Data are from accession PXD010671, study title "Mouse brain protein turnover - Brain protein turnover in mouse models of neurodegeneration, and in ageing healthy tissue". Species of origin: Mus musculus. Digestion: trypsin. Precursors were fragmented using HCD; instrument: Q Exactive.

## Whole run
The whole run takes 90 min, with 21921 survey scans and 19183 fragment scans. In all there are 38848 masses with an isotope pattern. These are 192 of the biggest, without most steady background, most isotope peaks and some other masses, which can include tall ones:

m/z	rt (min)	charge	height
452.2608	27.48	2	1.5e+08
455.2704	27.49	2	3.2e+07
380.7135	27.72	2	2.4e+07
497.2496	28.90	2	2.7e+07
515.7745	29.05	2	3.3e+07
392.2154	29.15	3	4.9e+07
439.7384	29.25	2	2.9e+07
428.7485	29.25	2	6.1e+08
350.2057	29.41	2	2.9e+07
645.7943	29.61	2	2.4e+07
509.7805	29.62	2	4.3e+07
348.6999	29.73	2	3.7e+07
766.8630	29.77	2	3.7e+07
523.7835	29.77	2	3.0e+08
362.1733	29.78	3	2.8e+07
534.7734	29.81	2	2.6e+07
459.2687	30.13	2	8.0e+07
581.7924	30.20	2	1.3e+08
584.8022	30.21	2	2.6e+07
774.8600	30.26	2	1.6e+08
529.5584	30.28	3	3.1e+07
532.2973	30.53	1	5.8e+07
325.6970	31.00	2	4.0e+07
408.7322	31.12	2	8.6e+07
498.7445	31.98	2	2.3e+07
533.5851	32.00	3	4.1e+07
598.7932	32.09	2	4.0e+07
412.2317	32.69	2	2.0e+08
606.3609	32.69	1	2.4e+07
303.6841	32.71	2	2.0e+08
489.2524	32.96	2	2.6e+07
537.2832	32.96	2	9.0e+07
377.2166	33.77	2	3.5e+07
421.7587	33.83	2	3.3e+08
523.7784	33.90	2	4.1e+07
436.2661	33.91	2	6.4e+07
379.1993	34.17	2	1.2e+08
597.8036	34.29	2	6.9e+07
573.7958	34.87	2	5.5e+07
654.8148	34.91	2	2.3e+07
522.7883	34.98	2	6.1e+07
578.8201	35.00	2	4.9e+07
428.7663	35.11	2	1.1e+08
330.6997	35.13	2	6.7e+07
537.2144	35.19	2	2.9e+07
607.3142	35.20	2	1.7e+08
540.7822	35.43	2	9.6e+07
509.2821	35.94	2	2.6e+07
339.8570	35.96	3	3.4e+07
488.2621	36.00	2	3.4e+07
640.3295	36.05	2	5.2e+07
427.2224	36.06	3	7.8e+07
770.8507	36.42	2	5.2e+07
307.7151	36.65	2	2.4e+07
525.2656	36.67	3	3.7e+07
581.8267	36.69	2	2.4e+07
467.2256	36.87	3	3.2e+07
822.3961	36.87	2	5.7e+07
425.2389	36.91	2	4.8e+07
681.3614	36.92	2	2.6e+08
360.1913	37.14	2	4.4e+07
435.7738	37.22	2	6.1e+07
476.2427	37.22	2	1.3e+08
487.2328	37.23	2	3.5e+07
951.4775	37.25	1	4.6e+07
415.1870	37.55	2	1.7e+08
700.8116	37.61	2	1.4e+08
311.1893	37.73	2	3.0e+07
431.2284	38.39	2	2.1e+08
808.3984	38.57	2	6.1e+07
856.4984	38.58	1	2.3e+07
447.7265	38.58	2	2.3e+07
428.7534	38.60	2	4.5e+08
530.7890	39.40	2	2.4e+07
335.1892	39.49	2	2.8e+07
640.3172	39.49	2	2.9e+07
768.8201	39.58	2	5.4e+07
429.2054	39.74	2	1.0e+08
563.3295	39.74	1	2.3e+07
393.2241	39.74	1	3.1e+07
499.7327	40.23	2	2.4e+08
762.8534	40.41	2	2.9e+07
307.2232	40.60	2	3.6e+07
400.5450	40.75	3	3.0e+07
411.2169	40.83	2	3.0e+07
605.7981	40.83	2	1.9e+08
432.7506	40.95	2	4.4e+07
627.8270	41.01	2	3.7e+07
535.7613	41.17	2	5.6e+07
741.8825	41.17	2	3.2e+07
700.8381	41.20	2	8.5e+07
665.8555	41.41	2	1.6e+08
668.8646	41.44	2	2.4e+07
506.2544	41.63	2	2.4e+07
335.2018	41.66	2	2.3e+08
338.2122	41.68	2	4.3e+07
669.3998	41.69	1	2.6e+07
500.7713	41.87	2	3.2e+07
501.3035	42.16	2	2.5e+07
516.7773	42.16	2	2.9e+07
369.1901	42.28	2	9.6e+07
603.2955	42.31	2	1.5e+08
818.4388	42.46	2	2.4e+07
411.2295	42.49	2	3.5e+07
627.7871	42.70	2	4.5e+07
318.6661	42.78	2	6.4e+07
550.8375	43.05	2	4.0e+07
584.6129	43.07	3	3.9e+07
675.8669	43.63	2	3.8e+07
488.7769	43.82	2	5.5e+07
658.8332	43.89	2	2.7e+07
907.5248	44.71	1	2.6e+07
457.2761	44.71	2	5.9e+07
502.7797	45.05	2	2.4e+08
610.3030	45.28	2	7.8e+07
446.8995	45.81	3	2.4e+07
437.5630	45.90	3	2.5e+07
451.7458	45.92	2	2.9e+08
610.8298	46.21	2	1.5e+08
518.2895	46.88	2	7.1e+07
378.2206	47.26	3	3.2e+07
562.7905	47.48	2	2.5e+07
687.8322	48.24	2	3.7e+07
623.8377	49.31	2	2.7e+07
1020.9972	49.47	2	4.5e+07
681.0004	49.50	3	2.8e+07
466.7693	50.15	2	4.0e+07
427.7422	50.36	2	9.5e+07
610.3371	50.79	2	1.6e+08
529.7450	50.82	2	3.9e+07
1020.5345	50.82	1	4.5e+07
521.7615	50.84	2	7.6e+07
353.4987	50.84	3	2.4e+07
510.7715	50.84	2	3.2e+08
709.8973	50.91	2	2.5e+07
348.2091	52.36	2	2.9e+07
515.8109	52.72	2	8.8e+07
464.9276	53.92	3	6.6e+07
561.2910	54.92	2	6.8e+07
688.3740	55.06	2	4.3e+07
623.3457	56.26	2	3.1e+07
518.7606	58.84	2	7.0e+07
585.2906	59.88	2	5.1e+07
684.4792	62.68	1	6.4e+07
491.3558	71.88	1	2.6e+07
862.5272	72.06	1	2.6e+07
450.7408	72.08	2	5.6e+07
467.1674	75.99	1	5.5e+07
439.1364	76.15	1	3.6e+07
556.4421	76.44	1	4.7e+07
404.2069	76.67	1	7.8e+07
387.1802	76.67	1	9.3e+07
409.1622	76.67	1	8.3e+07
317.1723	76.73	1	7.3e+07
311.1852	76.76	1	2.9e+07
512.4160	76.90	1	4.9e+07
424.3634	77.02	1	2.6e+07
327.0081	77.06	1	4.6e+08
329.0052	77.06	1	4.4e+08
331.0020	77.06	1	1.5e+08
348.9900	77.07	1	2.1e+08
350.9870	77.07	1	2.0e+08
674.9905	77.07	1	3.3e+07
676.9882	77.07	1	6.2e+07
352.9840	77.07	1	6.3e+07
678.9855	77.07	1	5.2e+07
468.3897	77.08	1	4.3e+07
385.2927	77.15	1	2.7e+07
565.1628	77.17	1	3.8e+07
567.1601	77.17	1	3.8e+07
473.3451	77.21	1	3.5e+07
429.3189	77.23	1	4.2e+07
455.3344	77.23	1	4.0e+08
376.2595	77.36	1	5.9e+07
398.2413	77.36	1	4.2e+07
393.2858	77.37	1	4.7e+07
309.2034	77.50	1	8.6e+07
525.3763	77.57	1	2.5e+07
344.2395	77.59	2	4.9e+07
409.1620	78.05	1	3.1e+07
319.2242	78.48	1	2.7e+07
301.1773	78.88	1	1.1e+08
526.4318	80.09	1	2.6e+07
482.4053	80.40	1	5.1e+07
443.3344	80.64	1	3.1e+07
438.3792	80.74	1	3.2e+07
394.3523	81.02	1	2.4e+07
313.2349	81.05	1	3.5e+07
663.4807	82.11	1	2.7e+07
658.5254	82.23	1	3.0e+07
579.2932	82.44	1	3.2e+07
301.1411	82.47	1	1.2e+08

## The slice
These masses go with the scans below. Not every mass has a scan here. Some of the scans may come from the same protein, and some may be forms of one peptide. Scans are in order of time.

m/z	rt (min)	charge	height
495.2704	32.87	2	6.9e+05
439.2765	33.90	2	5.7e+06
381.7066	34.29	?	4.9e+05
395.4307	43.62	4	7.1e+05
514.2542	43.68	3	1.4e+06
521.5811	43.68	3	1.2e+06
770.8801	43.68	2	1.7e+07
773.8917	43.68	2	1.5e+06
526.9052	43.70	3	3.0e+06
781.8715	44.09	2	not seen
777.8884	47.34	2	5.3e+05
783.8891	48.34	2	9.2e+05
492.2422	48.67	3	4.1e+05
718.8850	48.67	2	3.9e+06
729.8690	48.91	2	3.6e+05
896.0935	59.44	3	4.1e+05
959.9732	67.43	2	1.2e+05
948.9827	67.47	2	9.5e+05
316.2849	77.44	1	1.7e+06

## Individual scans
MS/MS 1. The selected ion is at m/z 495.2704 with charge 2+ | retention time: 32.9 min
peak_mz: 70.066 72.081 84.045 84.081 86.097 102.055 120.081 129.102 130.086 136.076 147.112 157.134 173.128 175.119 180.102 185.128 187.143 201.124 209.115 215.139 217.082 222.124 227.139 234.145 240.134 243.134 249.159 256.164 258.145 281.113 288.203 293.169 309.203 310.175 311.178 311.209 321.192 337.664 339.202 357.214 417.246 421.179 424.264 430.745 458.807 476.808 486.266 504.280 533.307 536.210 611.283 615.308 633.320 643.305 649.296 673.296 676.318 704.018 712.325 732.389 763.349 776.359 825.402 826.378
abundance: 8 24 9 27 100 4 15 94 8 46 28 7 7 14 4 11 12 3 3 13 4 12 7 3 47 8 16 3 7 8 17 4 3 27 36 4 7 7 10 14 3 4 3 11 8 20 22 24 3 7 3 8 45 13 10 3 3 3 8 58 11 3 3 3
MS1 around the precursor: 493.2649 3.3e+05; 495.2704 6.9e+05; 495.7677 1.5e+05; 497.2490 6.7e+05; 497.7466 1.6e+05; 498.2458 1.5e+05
Fragment matches: 72.081 immonium V; 84.045 immonium E-18; 84.081 immonium K-17; 86.097 immonium L/I; 102.055 a1; 175.119 y1; 215.139 internal EL-28; 217.082 internal ES; 240.134 b2-18; 243.134 internal EL; 258.145 b2; 288.203 y2; 339.202 b3-18; 357.214 b3; 417.246 y3; 430.745 y7^2; 486.266 prec-18^2; 504.280 y4; 615.308 y5-18; 633.320 y5; 732.389 y6
Putative peptide: EKVESELR
P(correct): 0.90

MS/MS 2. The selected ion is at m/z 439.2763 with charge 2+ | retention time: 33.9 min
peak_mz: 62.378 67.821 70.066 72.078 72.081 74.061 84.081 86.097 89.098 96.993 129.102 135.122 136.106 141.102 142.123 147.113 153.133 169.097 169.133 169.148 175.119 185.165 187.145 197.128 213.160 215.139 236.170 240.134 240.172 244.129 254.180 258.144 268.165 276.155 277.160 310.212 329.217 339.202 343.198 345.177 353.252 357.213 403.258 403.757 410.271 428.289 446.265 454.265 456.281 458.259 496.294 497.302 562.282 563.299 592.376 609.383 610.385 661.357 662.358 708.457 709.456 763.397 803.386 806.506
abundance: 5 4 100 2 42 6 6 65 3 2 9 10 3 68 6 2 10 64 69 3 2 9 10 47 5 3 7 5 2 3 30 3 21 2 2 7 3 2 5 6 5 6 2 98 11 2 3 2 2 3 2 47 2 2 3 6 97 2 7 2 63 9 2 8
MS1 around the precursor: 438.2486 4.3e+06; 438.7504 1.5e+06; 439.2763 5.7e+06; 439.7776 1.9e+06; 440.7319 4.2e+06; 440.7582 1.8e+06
Fragment matches: 70.066 immonium P; 72.081 immonium V; 74.061 immonium T; 86.097 immonium L/I; 135.122 y1-18; 136.106 y1-17; 141.102 a2; 153.133 y1; 169.097 b2; 185.165 internal VI-28; 197.128 y4-17^2; 213.160 internal VI; 236.170 y2-18; 240.134 internal ISG-18; 240.172 a3; 244.129 internal SGV; 254.180 y2; 258.144 internal ISG; 268.165 b3; 310.212 internal PVI; 345.177 internal SGVT; 353.252 y3; 357.213 internal VISG; 403.757 y8^2; 410.271 y4; 454.265 internal PVISG; 497.302 y5; 592.376 y6-18; 610.385 y6; 709.456 y7; 806.506 y8
Putative peptide: APVISGVTK(+6.02)
P(correct): 0.99

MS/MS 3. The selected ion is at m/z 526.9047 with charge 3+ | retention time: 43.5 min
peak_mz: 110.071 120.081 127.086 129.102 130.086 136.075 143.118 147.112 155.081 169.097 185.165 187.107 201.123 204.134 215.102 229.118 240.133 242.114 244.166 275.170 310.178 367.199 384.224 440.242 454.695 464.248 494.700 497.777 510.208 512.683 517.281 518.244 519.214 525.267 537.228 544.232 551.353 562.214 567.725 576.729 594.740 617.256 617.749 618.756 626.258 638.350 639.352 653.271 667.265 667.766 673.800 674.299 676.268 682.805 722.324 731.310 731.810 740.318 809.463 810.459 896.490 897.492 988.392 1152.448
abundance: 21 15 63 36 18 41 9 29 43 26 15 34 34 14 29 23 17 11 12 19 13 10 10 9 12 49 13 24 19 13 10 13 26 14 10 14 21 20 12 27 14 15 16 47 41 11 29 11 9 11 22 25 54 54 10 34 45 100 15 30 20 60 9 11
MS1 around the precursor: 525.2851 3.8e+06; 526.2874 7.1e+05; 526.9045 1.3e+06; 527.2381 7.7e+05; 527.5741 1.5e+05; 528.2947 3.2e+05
Fragment matches: 127.086 internal PG-28; 129.102 y1-18; 130.086 y1-17; 136.075 immonium Y; 147.112 y1; 155.081 internal PG; 187.107 a2; 201.123 internal DL-28; 215.102 b2; 229.118 internal DL; 310.178 y2; 367.199 y3; 464.248 y4; 510.208 y9-18^2; 519.214 y9^2; 567.725 y10-18^2; 576.729 y10^2; 617.256 y11-18^2; 617.749 y11-17^2; 626.258 y11^2; 673.800 y12-18^2; 674.299 y12-18^2 13C; 682.805 y12^2; 731.310 y13-18^2; 731.810 y13-17^2; 740.318 y13^2; 1152.448 y10
Putative peptide: VDLVDESGYVPGYK + a calcium ion in place of two protons (+37.947 Da) (site open)
P(correct): 0.90

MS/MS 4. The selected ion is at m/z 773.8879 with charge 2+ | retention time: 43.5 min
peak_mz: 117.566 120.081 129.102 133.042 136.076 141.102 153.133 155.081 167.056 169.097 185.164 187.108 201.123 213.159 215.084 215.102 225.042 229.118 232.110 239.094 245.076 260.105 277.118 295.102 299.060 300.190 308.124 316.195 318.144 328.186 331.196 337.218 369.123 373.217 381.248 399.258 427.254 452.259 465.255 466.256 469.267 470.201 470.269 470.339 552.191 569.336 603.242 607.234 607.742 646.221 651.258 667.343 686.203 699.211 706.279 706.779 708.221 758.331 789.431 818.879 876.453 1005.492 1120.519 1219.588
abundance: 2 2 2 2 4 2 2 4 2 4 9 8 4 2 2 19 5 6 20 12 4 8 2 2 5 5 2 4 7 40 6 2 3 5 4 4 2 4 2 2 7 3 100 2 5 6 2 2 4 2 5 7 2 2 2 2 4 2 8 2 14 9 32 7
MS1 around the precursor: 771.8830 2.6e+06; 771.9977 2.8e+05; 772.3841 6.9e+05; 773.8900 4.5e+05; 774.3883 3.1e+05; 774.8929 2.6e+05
Fragment matches: 136.076 immonium Y; 153.133 y1; 155.081 internal PG; 185.164 internal LV-28; 187.108 a2; 201.123 internal DL-28; 213.159 internal LV; 215.102 b2; 229.118 internal DL; 245.076 internal DE; 300.190 a3; 308.124 internal SGY; 316.195 y2; 318.144 internal PGY; 328.186 b3; 373.217 y3; 399.258 a4; 427.254 b4; 452.259 y4-18; 470.269 y4; 569.336 y5; 876.453 y8; 1005.492 y9; 1120.519 y10; 1219.588 y11
Putative peptide: VDLVDESGYVPGYK(+6.02)
P(correct): 0.99

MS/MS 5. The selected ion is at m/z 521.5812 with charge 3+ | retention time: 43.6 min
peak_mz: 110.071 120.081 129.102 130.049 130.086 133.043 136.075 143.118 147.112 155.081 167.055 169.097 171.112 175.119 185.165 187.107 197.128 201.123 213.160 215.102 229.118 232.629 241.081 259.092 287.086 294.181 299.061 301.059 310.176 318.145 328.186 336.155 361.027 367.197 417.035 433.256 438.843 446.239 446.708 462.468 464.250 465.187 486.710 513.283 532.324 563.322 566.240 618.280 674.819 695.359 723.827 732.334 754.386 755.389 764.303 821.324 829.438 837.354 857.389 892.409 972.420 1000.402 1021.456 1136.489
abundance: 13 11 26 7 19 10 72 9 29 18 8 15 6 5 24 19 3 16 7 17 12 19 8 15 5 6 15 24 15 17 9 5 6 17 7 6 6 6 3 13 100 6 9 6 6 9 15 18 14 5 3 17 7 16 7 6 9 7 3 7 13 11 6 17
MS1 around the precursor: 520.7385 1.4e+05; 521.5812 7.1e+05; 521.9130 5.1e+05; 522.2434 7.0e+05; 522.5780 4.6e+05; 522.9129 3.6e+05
Fragment matches: -
Putative peptide: unidentified

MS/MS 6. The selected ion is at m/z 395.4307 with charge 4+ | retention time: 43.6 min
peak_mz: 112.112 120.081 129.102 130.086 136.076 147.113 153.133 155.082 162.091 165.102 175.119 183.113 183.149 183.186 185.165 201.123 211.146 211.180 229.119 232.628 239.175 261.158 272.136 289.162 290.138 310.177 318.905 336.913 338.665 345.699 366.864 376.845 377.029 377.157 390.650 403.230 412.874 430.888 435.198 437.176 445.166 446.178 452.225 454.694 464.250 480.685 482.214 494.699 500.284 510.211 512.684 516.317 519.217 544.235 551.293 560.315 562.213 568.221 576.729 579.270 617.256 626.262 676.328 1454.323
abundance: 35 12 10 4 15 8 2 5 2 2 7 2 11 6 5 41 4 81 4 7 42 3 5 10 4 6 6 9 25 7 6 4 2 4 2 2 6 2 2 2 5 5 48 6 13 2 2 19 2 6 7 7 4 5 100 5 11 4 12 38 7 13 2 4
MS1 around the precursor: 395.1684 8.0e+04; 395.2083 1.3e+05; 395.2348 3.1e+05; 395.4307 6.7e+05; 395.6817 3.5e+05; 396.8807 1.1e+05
Fragment matches: 129.102 y1-18; 130.086 y1-17; 136.076 immonium Y; 147.113 y1; 232.628 y4^2; 310.177 y2; 464.250 y4; 510.211 y9-18^2; 519.217 y9^2; 568.221 y10-17^2; 576.729 y10^2; 617.256 y11-18^2; 626.262 y11^2
Putative peptide: VDLVDESGYVPGYK with a calcium ion in place of two protons (+37.947 Da) (unlocalised)
P(correct): 0.40

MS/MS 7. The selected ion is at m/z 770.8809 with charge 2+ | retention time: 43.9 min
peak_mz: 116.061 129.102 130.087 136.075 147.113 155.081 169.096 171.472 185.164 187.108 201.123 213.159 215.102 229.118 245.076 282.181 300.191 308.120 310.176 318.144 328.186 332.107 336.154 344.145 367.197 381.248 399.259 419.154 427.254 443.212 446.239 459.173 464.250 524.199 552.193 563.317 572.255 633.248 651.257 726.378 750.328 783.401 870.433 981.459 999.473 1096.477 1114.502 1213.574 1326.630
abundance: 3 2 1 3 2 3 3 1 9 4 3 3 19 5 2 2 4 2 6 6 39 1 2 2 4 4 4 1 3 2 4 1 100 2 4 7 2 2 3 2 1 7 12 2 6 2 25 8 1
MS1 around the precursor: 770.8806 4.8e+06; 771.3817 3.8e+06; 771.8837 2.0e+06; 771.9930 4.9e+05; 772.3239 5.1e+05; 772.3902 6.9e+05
Relative to scan 4, the neutral mass is about 6.01 Da lighter. Shared peaks include that scan's b2, b3 and b4. Shifted by that mass: scan 4's y2 to 310.176, y3 to 367.197, y4 to 464.250, y5 to 563.317, y8 to 870.433.
Fragment matches: 129.102 y1-18; 130.087 y1-17; 136.075 immonium Y; 147.113 y1; 155.081 internal PG; 185.164 internal LV-28; 187.108 a2; 201.123 internal DL-28; 213.159 internal LV; 215.102 b2; 229.118 internal DL; 245.076 internal DE; 300.191 a3; 310.176 y2; 318.144 internal PGY; 328.186 b3; 332.107 internal DES; 344.145 internal VDE; 367.197 y3; 399.259 a4; 427.254 b4; 443.212 internal DLVD; 446.239 y4-18; 464.250 y4; 563.317 y5; 726.378 y6; 783.401 y7; 870.433 y8; 981.459 y9-18; 999.473 y9; 1114.502 y10; 1213.574 y11
Putative peptide: VDLVDESGYVPGYK
P(correct): 0.99

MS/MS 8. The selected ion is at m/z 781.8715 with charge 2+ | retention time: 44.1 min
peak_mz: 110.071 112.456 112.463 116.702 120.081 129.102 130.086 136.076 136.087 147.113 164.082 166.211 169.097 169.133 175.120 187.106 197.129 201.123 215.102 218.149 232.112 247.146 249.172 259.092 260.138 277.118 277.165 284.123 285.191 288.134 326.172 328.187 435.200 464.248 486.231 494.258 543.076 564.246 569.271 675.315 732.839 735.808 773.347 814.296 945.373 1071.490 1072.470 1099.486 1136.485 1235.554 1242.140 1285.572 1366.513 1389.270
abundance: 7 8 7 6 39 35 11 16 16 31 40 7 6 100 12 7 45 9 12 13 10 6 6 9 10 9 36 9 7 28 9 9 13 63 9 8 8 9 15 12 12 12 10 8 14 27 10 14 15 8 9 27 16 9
Fragment matches: 129.102 y1-18; 130.086 y1-17; 136.076 immonium Y; 147.113 y1; 187.106 a2; 215.102 b2; 328.187 b3; 464.248 y4; 1071.490 a10; 1099.486 b10; 1136.485 y10; 1235.554 y11
Putative peptide: VDLVDESGYVPGYK with a sodium ion in place of a proton (+21.982 Da); the site is not settled
P(correct): 0.40

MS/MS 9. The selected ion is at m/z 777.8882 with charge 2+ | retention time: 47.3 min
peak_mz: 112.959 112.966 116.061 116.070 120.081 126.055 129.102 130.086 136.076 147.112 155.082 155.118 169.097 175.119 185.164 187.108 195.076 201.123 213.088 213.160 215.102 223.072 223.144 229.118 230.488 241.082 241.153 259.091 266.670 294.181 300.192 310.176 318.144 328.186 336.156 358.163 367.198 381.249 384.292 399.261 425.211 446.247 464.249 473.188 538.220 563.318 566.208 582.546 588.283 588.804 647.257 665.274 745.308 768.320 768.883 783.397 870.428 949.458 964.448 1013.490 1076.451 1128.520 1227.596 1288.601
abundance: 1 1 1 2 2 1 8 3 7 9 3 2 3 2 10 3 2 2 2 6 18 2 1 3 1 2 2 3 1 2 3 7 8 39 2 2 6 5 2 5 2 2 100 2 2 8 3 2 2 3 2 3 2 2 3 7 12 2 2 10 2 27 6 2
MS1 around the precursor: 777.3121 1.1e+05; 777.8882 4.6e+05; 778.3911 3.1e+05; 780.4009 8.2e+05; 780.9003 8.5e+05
Relative to scan 7, the neutral mass is about 14.01 Da heavier. Shared peaks include that scan's b3, y1, y2, y3, y4, y5, y7 and y8. Shifted by that mass: that scan's y9 to 1013.490, y10 to 1128.520, y11 to 1227.596.
Fragment matches: 129.102 y1-18; 130.086 y1-17; 136.076 immonium Y; 147.112 y1; 155.082 internal PG; 185.164 internal LV-28; 187.108 a2; 201.123 internal DL-28; 213.160 internal LV; 215.102 b2; 229.118 internal DL; 241.082 internal DE(+14.02)-18; 259.091 internal DE(+14.02); 300.192 a3; 310.176 y2; 318.144 internal PGY; 328.186 b3; 358.163 internal VDE(+14.02); 367.198 y3; 464.249 y4; 563.318 y5; 768.883 prec-18^2; 783.397 y7; 870.428 y8; 1013.490 y9; 1128.520 y10; 1227.596 y11
Putative peptide: VDLVDE(+14.02)SGYVPGYK
P(correct): 0.90

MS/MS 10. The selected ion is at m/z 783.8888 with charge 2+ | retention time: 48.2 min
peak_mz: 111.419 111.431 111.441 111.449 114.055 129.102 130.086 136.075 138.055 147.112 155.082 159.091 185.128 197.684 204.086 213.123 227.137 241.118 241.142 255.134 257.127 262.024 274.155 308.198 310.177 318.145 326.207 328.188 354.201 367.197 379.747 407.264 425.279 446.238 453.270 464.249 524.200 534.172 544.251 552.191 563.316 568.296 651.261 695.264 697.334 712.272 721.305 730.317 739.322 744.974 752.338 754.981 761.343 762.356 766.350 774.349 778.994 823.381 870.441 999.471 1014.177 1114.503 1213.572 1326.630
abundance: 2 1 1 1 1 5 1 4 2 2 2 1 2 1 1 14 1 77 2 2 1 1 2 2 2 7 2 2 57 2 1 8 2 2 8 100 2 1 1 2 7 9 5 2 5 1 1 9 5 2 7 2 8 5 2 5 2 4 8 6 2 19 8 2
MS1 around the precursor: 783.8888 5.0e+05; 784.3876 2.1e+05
Compared with scan 7, the neutral mass is about 26.02 Da heavier. Shared peaks include that scan's y2, y3, y4, y5, y8, y9, y10 and y11. Shifted by that mass: that scan's b2 to 241.118, b3 to 354.201, b4 to 453.270.
Fragment matches: 129.102 y1-18; 130.086 y1-17; 136.075 immonium Y; 147.112 y1; 155.082 internal PG; 213.123 a2; 241.118 b2; 310.177 y2; 318.145 internal PGY; 326.207 a3; 328.188 internal DLV; 354.201 b3; 367.197 y3; 446.238 y4-18; 453.270 b4; 464.249 y4; 563.316 y5; 568.296 b5; 697.334 b6; 823.381 b8-18; 870.441 y8; 999.471 y9; 1114.503 y10; 1213.572 y11
Putative peptide: (+26.02)-VDLVDESGYVPGYK
P(correct): 0.90

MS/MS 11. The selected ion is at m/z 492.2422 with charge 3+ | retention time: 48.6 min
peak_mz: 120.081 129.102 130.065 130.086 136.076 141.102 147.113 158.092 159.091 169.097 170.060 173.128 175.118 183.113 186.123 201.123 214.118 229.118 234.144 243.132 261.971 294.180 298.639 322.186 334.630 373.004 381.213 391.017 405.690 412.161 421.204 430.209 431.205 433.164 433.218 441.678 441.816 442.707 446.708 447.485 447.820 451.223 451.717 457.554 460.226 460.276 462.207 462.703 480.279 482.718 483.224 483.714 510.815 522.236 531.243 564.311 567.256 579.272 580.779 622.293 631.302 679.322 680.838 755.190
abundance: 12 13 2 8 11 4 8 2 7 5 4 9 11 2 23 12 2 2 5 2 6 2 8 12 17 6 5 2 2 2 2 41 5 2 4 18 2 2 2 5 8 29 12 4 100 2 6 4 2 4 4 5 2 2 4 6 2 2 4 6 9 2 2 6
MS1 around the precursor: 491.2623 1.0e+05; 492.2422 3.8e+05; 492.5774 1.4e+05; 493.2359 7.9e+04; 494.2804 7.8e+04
Fragment matches: 120.081 immonium F; 129.102 y1-18; 130.086 y1-17; 147.113 y1; 186.123 a2; 214.118 b2; 234.144 y2; 381.213 y3; 421.204 y11^3; 480.279 y4; 522.236 y9-18^2; 531.243 y9^2; 580.779 y10^2; 622.293 y11-18^2; 631.302 y11^2; 680.838 y12^2
Putative peptide: NVTVTDVDIVFSK plus a calcium ion in place of two protons (+37.947 Da), site not determined
P(correct): 0.75

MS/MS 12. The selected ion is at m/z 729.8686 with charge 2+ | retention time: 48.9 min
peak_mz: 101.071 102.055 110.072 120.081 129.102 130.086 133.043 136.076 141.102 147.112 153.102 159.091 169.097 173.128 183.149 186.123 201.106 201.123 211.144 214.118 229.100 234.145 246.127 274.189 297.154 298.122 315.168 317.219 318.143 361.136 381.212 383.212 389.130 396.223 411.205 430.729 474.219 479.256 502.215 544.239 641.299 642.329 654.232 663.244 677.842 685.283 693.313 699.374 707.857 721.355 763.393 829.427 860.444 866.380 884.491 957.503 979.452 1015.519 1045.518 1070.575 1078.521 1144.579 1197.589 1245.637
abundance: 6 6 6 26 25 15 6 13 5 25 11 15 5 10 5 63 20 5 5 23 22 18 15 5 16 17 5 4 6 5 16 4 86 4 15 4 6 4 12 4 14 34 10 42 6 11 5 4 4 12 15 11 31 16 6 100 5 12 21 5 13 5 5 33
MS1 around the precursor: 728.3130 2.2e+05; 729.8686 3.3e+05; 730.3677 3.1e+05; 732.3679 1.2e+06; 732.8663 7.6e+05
Fragment matches: 120.081 immonium F; 129.102 y1-18; 130.086 y1-17; 147.112 y1; 186.123 a2; 214.118 b2; 234.145 y2; 297.154 b3-18; 315.168 b3; 381.212 y3; 396.223 b4-18; 721.355 prec-17^2; 829.427 y7; 866.380 b8; 979.452 b9; 1045.518 y9; 1078.521 b10; 1144.579 y10; 1245.637 y11
Putative peptide: NVTVTDVDIVFSK and a sodium ion in place of a proton (+21.982 Da), position not fixed by the fragments
P(correct): 0.90

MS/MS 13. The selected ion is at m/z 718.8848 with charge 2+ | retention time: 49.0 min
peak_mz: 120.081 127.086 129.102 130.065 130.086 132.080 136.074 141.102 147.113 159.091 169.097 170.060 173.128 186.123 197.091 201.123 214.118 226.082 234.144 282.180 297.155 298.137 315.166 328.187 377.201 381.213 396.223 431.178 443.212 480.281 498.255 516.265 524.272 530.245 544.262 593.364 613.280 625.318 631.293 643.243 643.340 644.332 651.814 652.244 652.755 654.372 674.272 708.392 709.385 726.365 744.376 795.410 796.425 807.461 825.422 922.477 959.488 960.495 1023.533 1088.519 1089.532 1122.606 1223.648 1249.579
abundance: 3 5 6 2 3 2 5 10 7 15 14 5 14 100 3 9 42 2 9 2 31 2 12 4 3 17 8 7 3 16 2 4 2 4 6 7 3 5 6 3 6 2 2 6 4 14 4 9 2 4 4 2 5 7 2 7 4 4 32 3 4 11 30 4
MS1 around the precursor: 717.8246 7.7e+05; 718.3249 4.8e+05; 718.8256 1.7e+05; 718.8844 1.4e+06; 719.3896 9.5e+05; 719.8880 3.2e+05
Compared with scan 12, this peptide measures about 21.97 Da lighter. Recurring here: that scan's b2, b3, y1, y2 and y3. Moved by the same mass: scan 12's y7 to 807.461, y9 to 1023.533, y10 to 1122.606, y11 to 1223.648.
Fragment matches: 120.081 immonium F; 129.102 y1-18; 130.086 y1-17; 147.113 y1; 173.128 internal VT-28; 186.123 a2; 197.091 b2-17; 201.123 internal VT; 214.118 b2; 234.144 y2; 297.155 b3-18; 298.137 b3-17; 315.166 b3; 328.187 internal VDI; 381.213 y3; 396.223 b4-18; 431.178 internal TDVD; 443.212 internal DVDI; 480.281 y4; 498.255 b5-17; 593.364 y5; 613.280 b6-17; 708.392 y6; 807.461 y7; 1023.533 y9; 1122.606 y10; 1223.648 y11
Putative peptide: NVTVTDVDIVFSK
P(correct): 0.99

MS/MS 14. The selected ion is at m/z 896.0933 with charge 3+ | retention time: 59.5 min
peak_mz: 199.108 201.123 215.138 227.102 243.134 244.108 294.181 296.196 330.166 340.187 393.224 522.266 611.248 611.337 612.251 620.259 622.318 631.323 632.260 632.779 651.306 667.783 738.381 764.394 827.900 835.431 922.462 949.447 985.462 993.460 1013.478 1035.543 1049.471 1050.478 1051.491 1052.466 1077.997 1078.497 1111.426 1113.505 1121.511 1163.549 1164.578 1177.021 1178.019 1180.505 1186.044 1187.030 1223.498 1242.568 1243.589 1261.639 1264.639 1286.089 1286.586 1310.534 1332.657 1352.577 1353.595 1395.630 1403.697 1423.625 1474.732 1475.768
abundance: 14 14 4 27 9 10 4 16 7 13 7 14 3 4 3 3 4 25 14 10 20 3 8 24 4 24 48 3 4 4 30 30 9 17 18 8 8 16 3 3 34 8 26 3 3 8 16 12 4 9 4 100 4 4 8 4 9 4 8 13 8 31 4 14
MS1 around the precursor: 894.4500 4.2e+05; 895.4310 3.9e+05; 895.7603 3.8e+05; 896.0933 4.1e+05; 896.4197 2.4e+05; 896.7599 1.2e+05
Fragment matches: 199.108 internal PE-28; 201.123 b2; 215.138 internal LE-28; 227.102 internal PE; 243.134 internal LE; 296.196 b3-18; 330.166 internal SLE; 340.187 internal PEL; 393.224 y3; 522.266 y4; 611.337 internal PELSAL; 622.318 y11-18^2; 631.323 y11^2; 651.306 y5; 764.394 y6; 835.431 y7; 922.462 y8; 1035.543 y9; 1113.505 y22-18^2; 1164.578 y10; 1178.019 y23-18^2; 1187.030 y23^2; 1261.639 y11; 1332.657 y12; 1403.697 y13
Putative peptide: LSLESEGANEGATAAPELSALEEAFR plus an aluminium ion in place of three protons (+23.958 Da), site not determined
P(correct): 0.90

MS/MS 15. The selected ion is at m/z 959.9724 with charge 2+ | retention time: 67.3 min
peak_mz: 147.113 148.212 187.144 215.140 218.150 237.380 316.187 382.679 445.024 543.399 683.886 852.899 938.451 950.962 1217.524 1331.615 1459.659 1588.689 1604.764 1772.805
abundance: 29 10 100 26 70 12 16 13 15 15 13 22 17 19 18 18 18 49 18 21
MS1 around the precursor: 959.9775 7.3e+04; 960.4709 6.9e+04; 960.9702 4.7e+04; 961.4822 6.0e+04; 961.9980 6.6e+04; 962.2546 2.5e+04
Fragment matches: 147.113 y1; 187.144 a2; 215.140 b2; 218.150 y2; 316.187 b3; 852.899 y14^2; 950.962 prec-18^2; 1217.524 b10; 1459.659 b12; 1588.689 b13; 1772.805 b15
Putative peptide: TITFEQFQEALEELAK with a sodium ion in place of a proton (+21.982 Da) (unlocalised)
P(correct): 0.40

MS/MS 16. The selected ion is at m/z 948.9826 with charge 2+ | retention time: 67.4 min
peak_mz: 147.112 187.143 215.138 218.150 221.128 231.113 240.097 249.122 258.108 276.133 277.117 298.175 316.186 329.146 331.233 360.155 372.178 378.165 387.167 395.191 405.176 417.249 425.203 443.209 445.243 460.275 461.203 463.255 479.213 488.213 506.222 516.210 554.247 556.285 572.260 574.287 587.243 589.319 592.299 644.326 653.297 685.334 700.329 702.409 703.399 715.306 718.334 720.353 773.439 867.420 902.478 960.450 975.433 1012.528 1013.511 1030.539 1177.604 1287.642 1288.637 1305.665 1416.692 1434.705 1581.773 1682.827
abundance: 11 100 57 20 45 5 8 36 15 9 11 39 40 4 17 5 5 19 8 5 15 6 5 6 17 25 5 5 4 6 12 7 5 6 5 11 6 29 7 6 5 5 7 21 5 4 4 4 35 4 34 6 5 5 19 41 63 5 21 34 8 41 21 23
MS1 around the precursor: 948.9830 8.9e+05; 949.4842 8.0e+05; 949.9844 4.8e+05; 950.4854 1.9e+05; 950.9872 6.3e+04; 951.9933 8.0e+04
Fragment matches: 147.112 y1; 187.143 a2; 215.138 b2; 218.150 y2; 221.128 internal TF-28; 231.113 internal TF-18; 240.097 internal EQ-18; 249.122 internal TF; 258.108 internal EQ; 276.133 internal QF; 277.117 internal FE; 298.175 b3-18; 316.186 b3; 329.146 internal QEA; 331.233 y3; 360.155 internal TFE-18; 372.178 internal LEE; 378.165 internal TFE; 387.167 internal FEQ-18; 405.176 internal FEQ; 443.209 internal EALE; 445.243 b4-18; 460.275 y4; 463.255 b4; 506.222 internal TFEQ; 574.287 b5-18; 589.319 y5; 592.299 b5; 644.326 y11-18^2; 720.353 b6; 773.439 y7; 867.420 b7; 902.478 y8; 1012.528 y9-18; 1013.511 y9-17; 1030.539 y9; 1177.604 y10; 1287.642 y11-18; 1288.637 y11-17; 1305.665 y11; 1416.692 y12-18; 1434.705 y12; 1581.773 y13; 1682.827 y14
Putative peptide: TITFEQFQEALEELAK
P(correct): 0.99

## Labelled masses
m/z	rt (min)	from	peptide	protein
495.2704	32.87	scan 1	EKVESELR	Ywhaq
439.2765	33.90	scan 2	APVISGVTK(+6.02)	Tppp
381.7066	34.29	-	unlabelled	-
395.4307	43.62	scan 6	VDLVDESGYVPGYK + a calcium ion in place of two protons (+37.947 Da) (site open) (only a guess)	Tppp, if the peptide is right
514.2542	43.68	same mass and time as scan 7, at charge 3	VDLVDESGYVPGYK	Tppp
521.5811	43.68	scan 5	unlabelled	-
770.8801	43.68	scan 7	VDLVDESGYVPGYK	Tppp
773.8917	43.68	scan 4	VDLVDESGYVPGYK(+6.02)	Tppp
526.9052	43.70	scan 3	VDLVDESGYVPGYK plus a calcium ion in place of two protons (+37.947 Da), site not determined	Tppp
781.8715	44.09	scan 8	VDLVDESGYVPGYK plus a sodium ion in place of a proton (+21.982 Da), site not determined (only a guess)	Tppp, if the peptide is right
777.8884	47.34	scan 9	VDLVDE(+14.02)SGYVPGYK	Tppp
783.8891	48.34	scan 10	(+26.02)-VDLVDESGYVPGYK	Tppp
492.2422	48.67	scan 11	NVTVTDVDIVFSK plus a calcium ion in place of two protons (+37.947 Da), site not determined (uncertain)	Tppp, if the peptide is right
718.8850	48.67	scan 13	NVTVTDVDIVFSK	Tppp
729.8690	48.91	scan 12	NVTVTDVDIVFSK with a sodium ion in place of a proton (+21.982 Da); the site is not settled	Tppp
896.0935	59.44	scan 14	LSLESEGANEGATAAPELSALEEAFR and an aluminium ion in place of three protons (+23.958 Da), position not fixed by the fragments	Tppp
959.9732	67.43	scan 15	TITFEQFQEALEELAK + a sodium ion in place of a proton (+21.982 Da) (site open) (only a guess)	Tppp, if the peptide is right
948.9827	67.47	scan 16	TITFEQFQEALEELAK	Tppp
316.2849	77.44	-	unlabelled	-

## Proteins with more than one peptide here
- Scans 2, 3, 4, 7, 9, 10, 12, 13, 14 and 16: 5 peptides of Tubulin polymerization-promoting protein (Tppp, Q7TQD2). These scans cover residues 30-55, 89-101, 109-124, 147-155 and 192-205 of its 218 residues. Scans 6, 8, 11 and 15 may belong here too.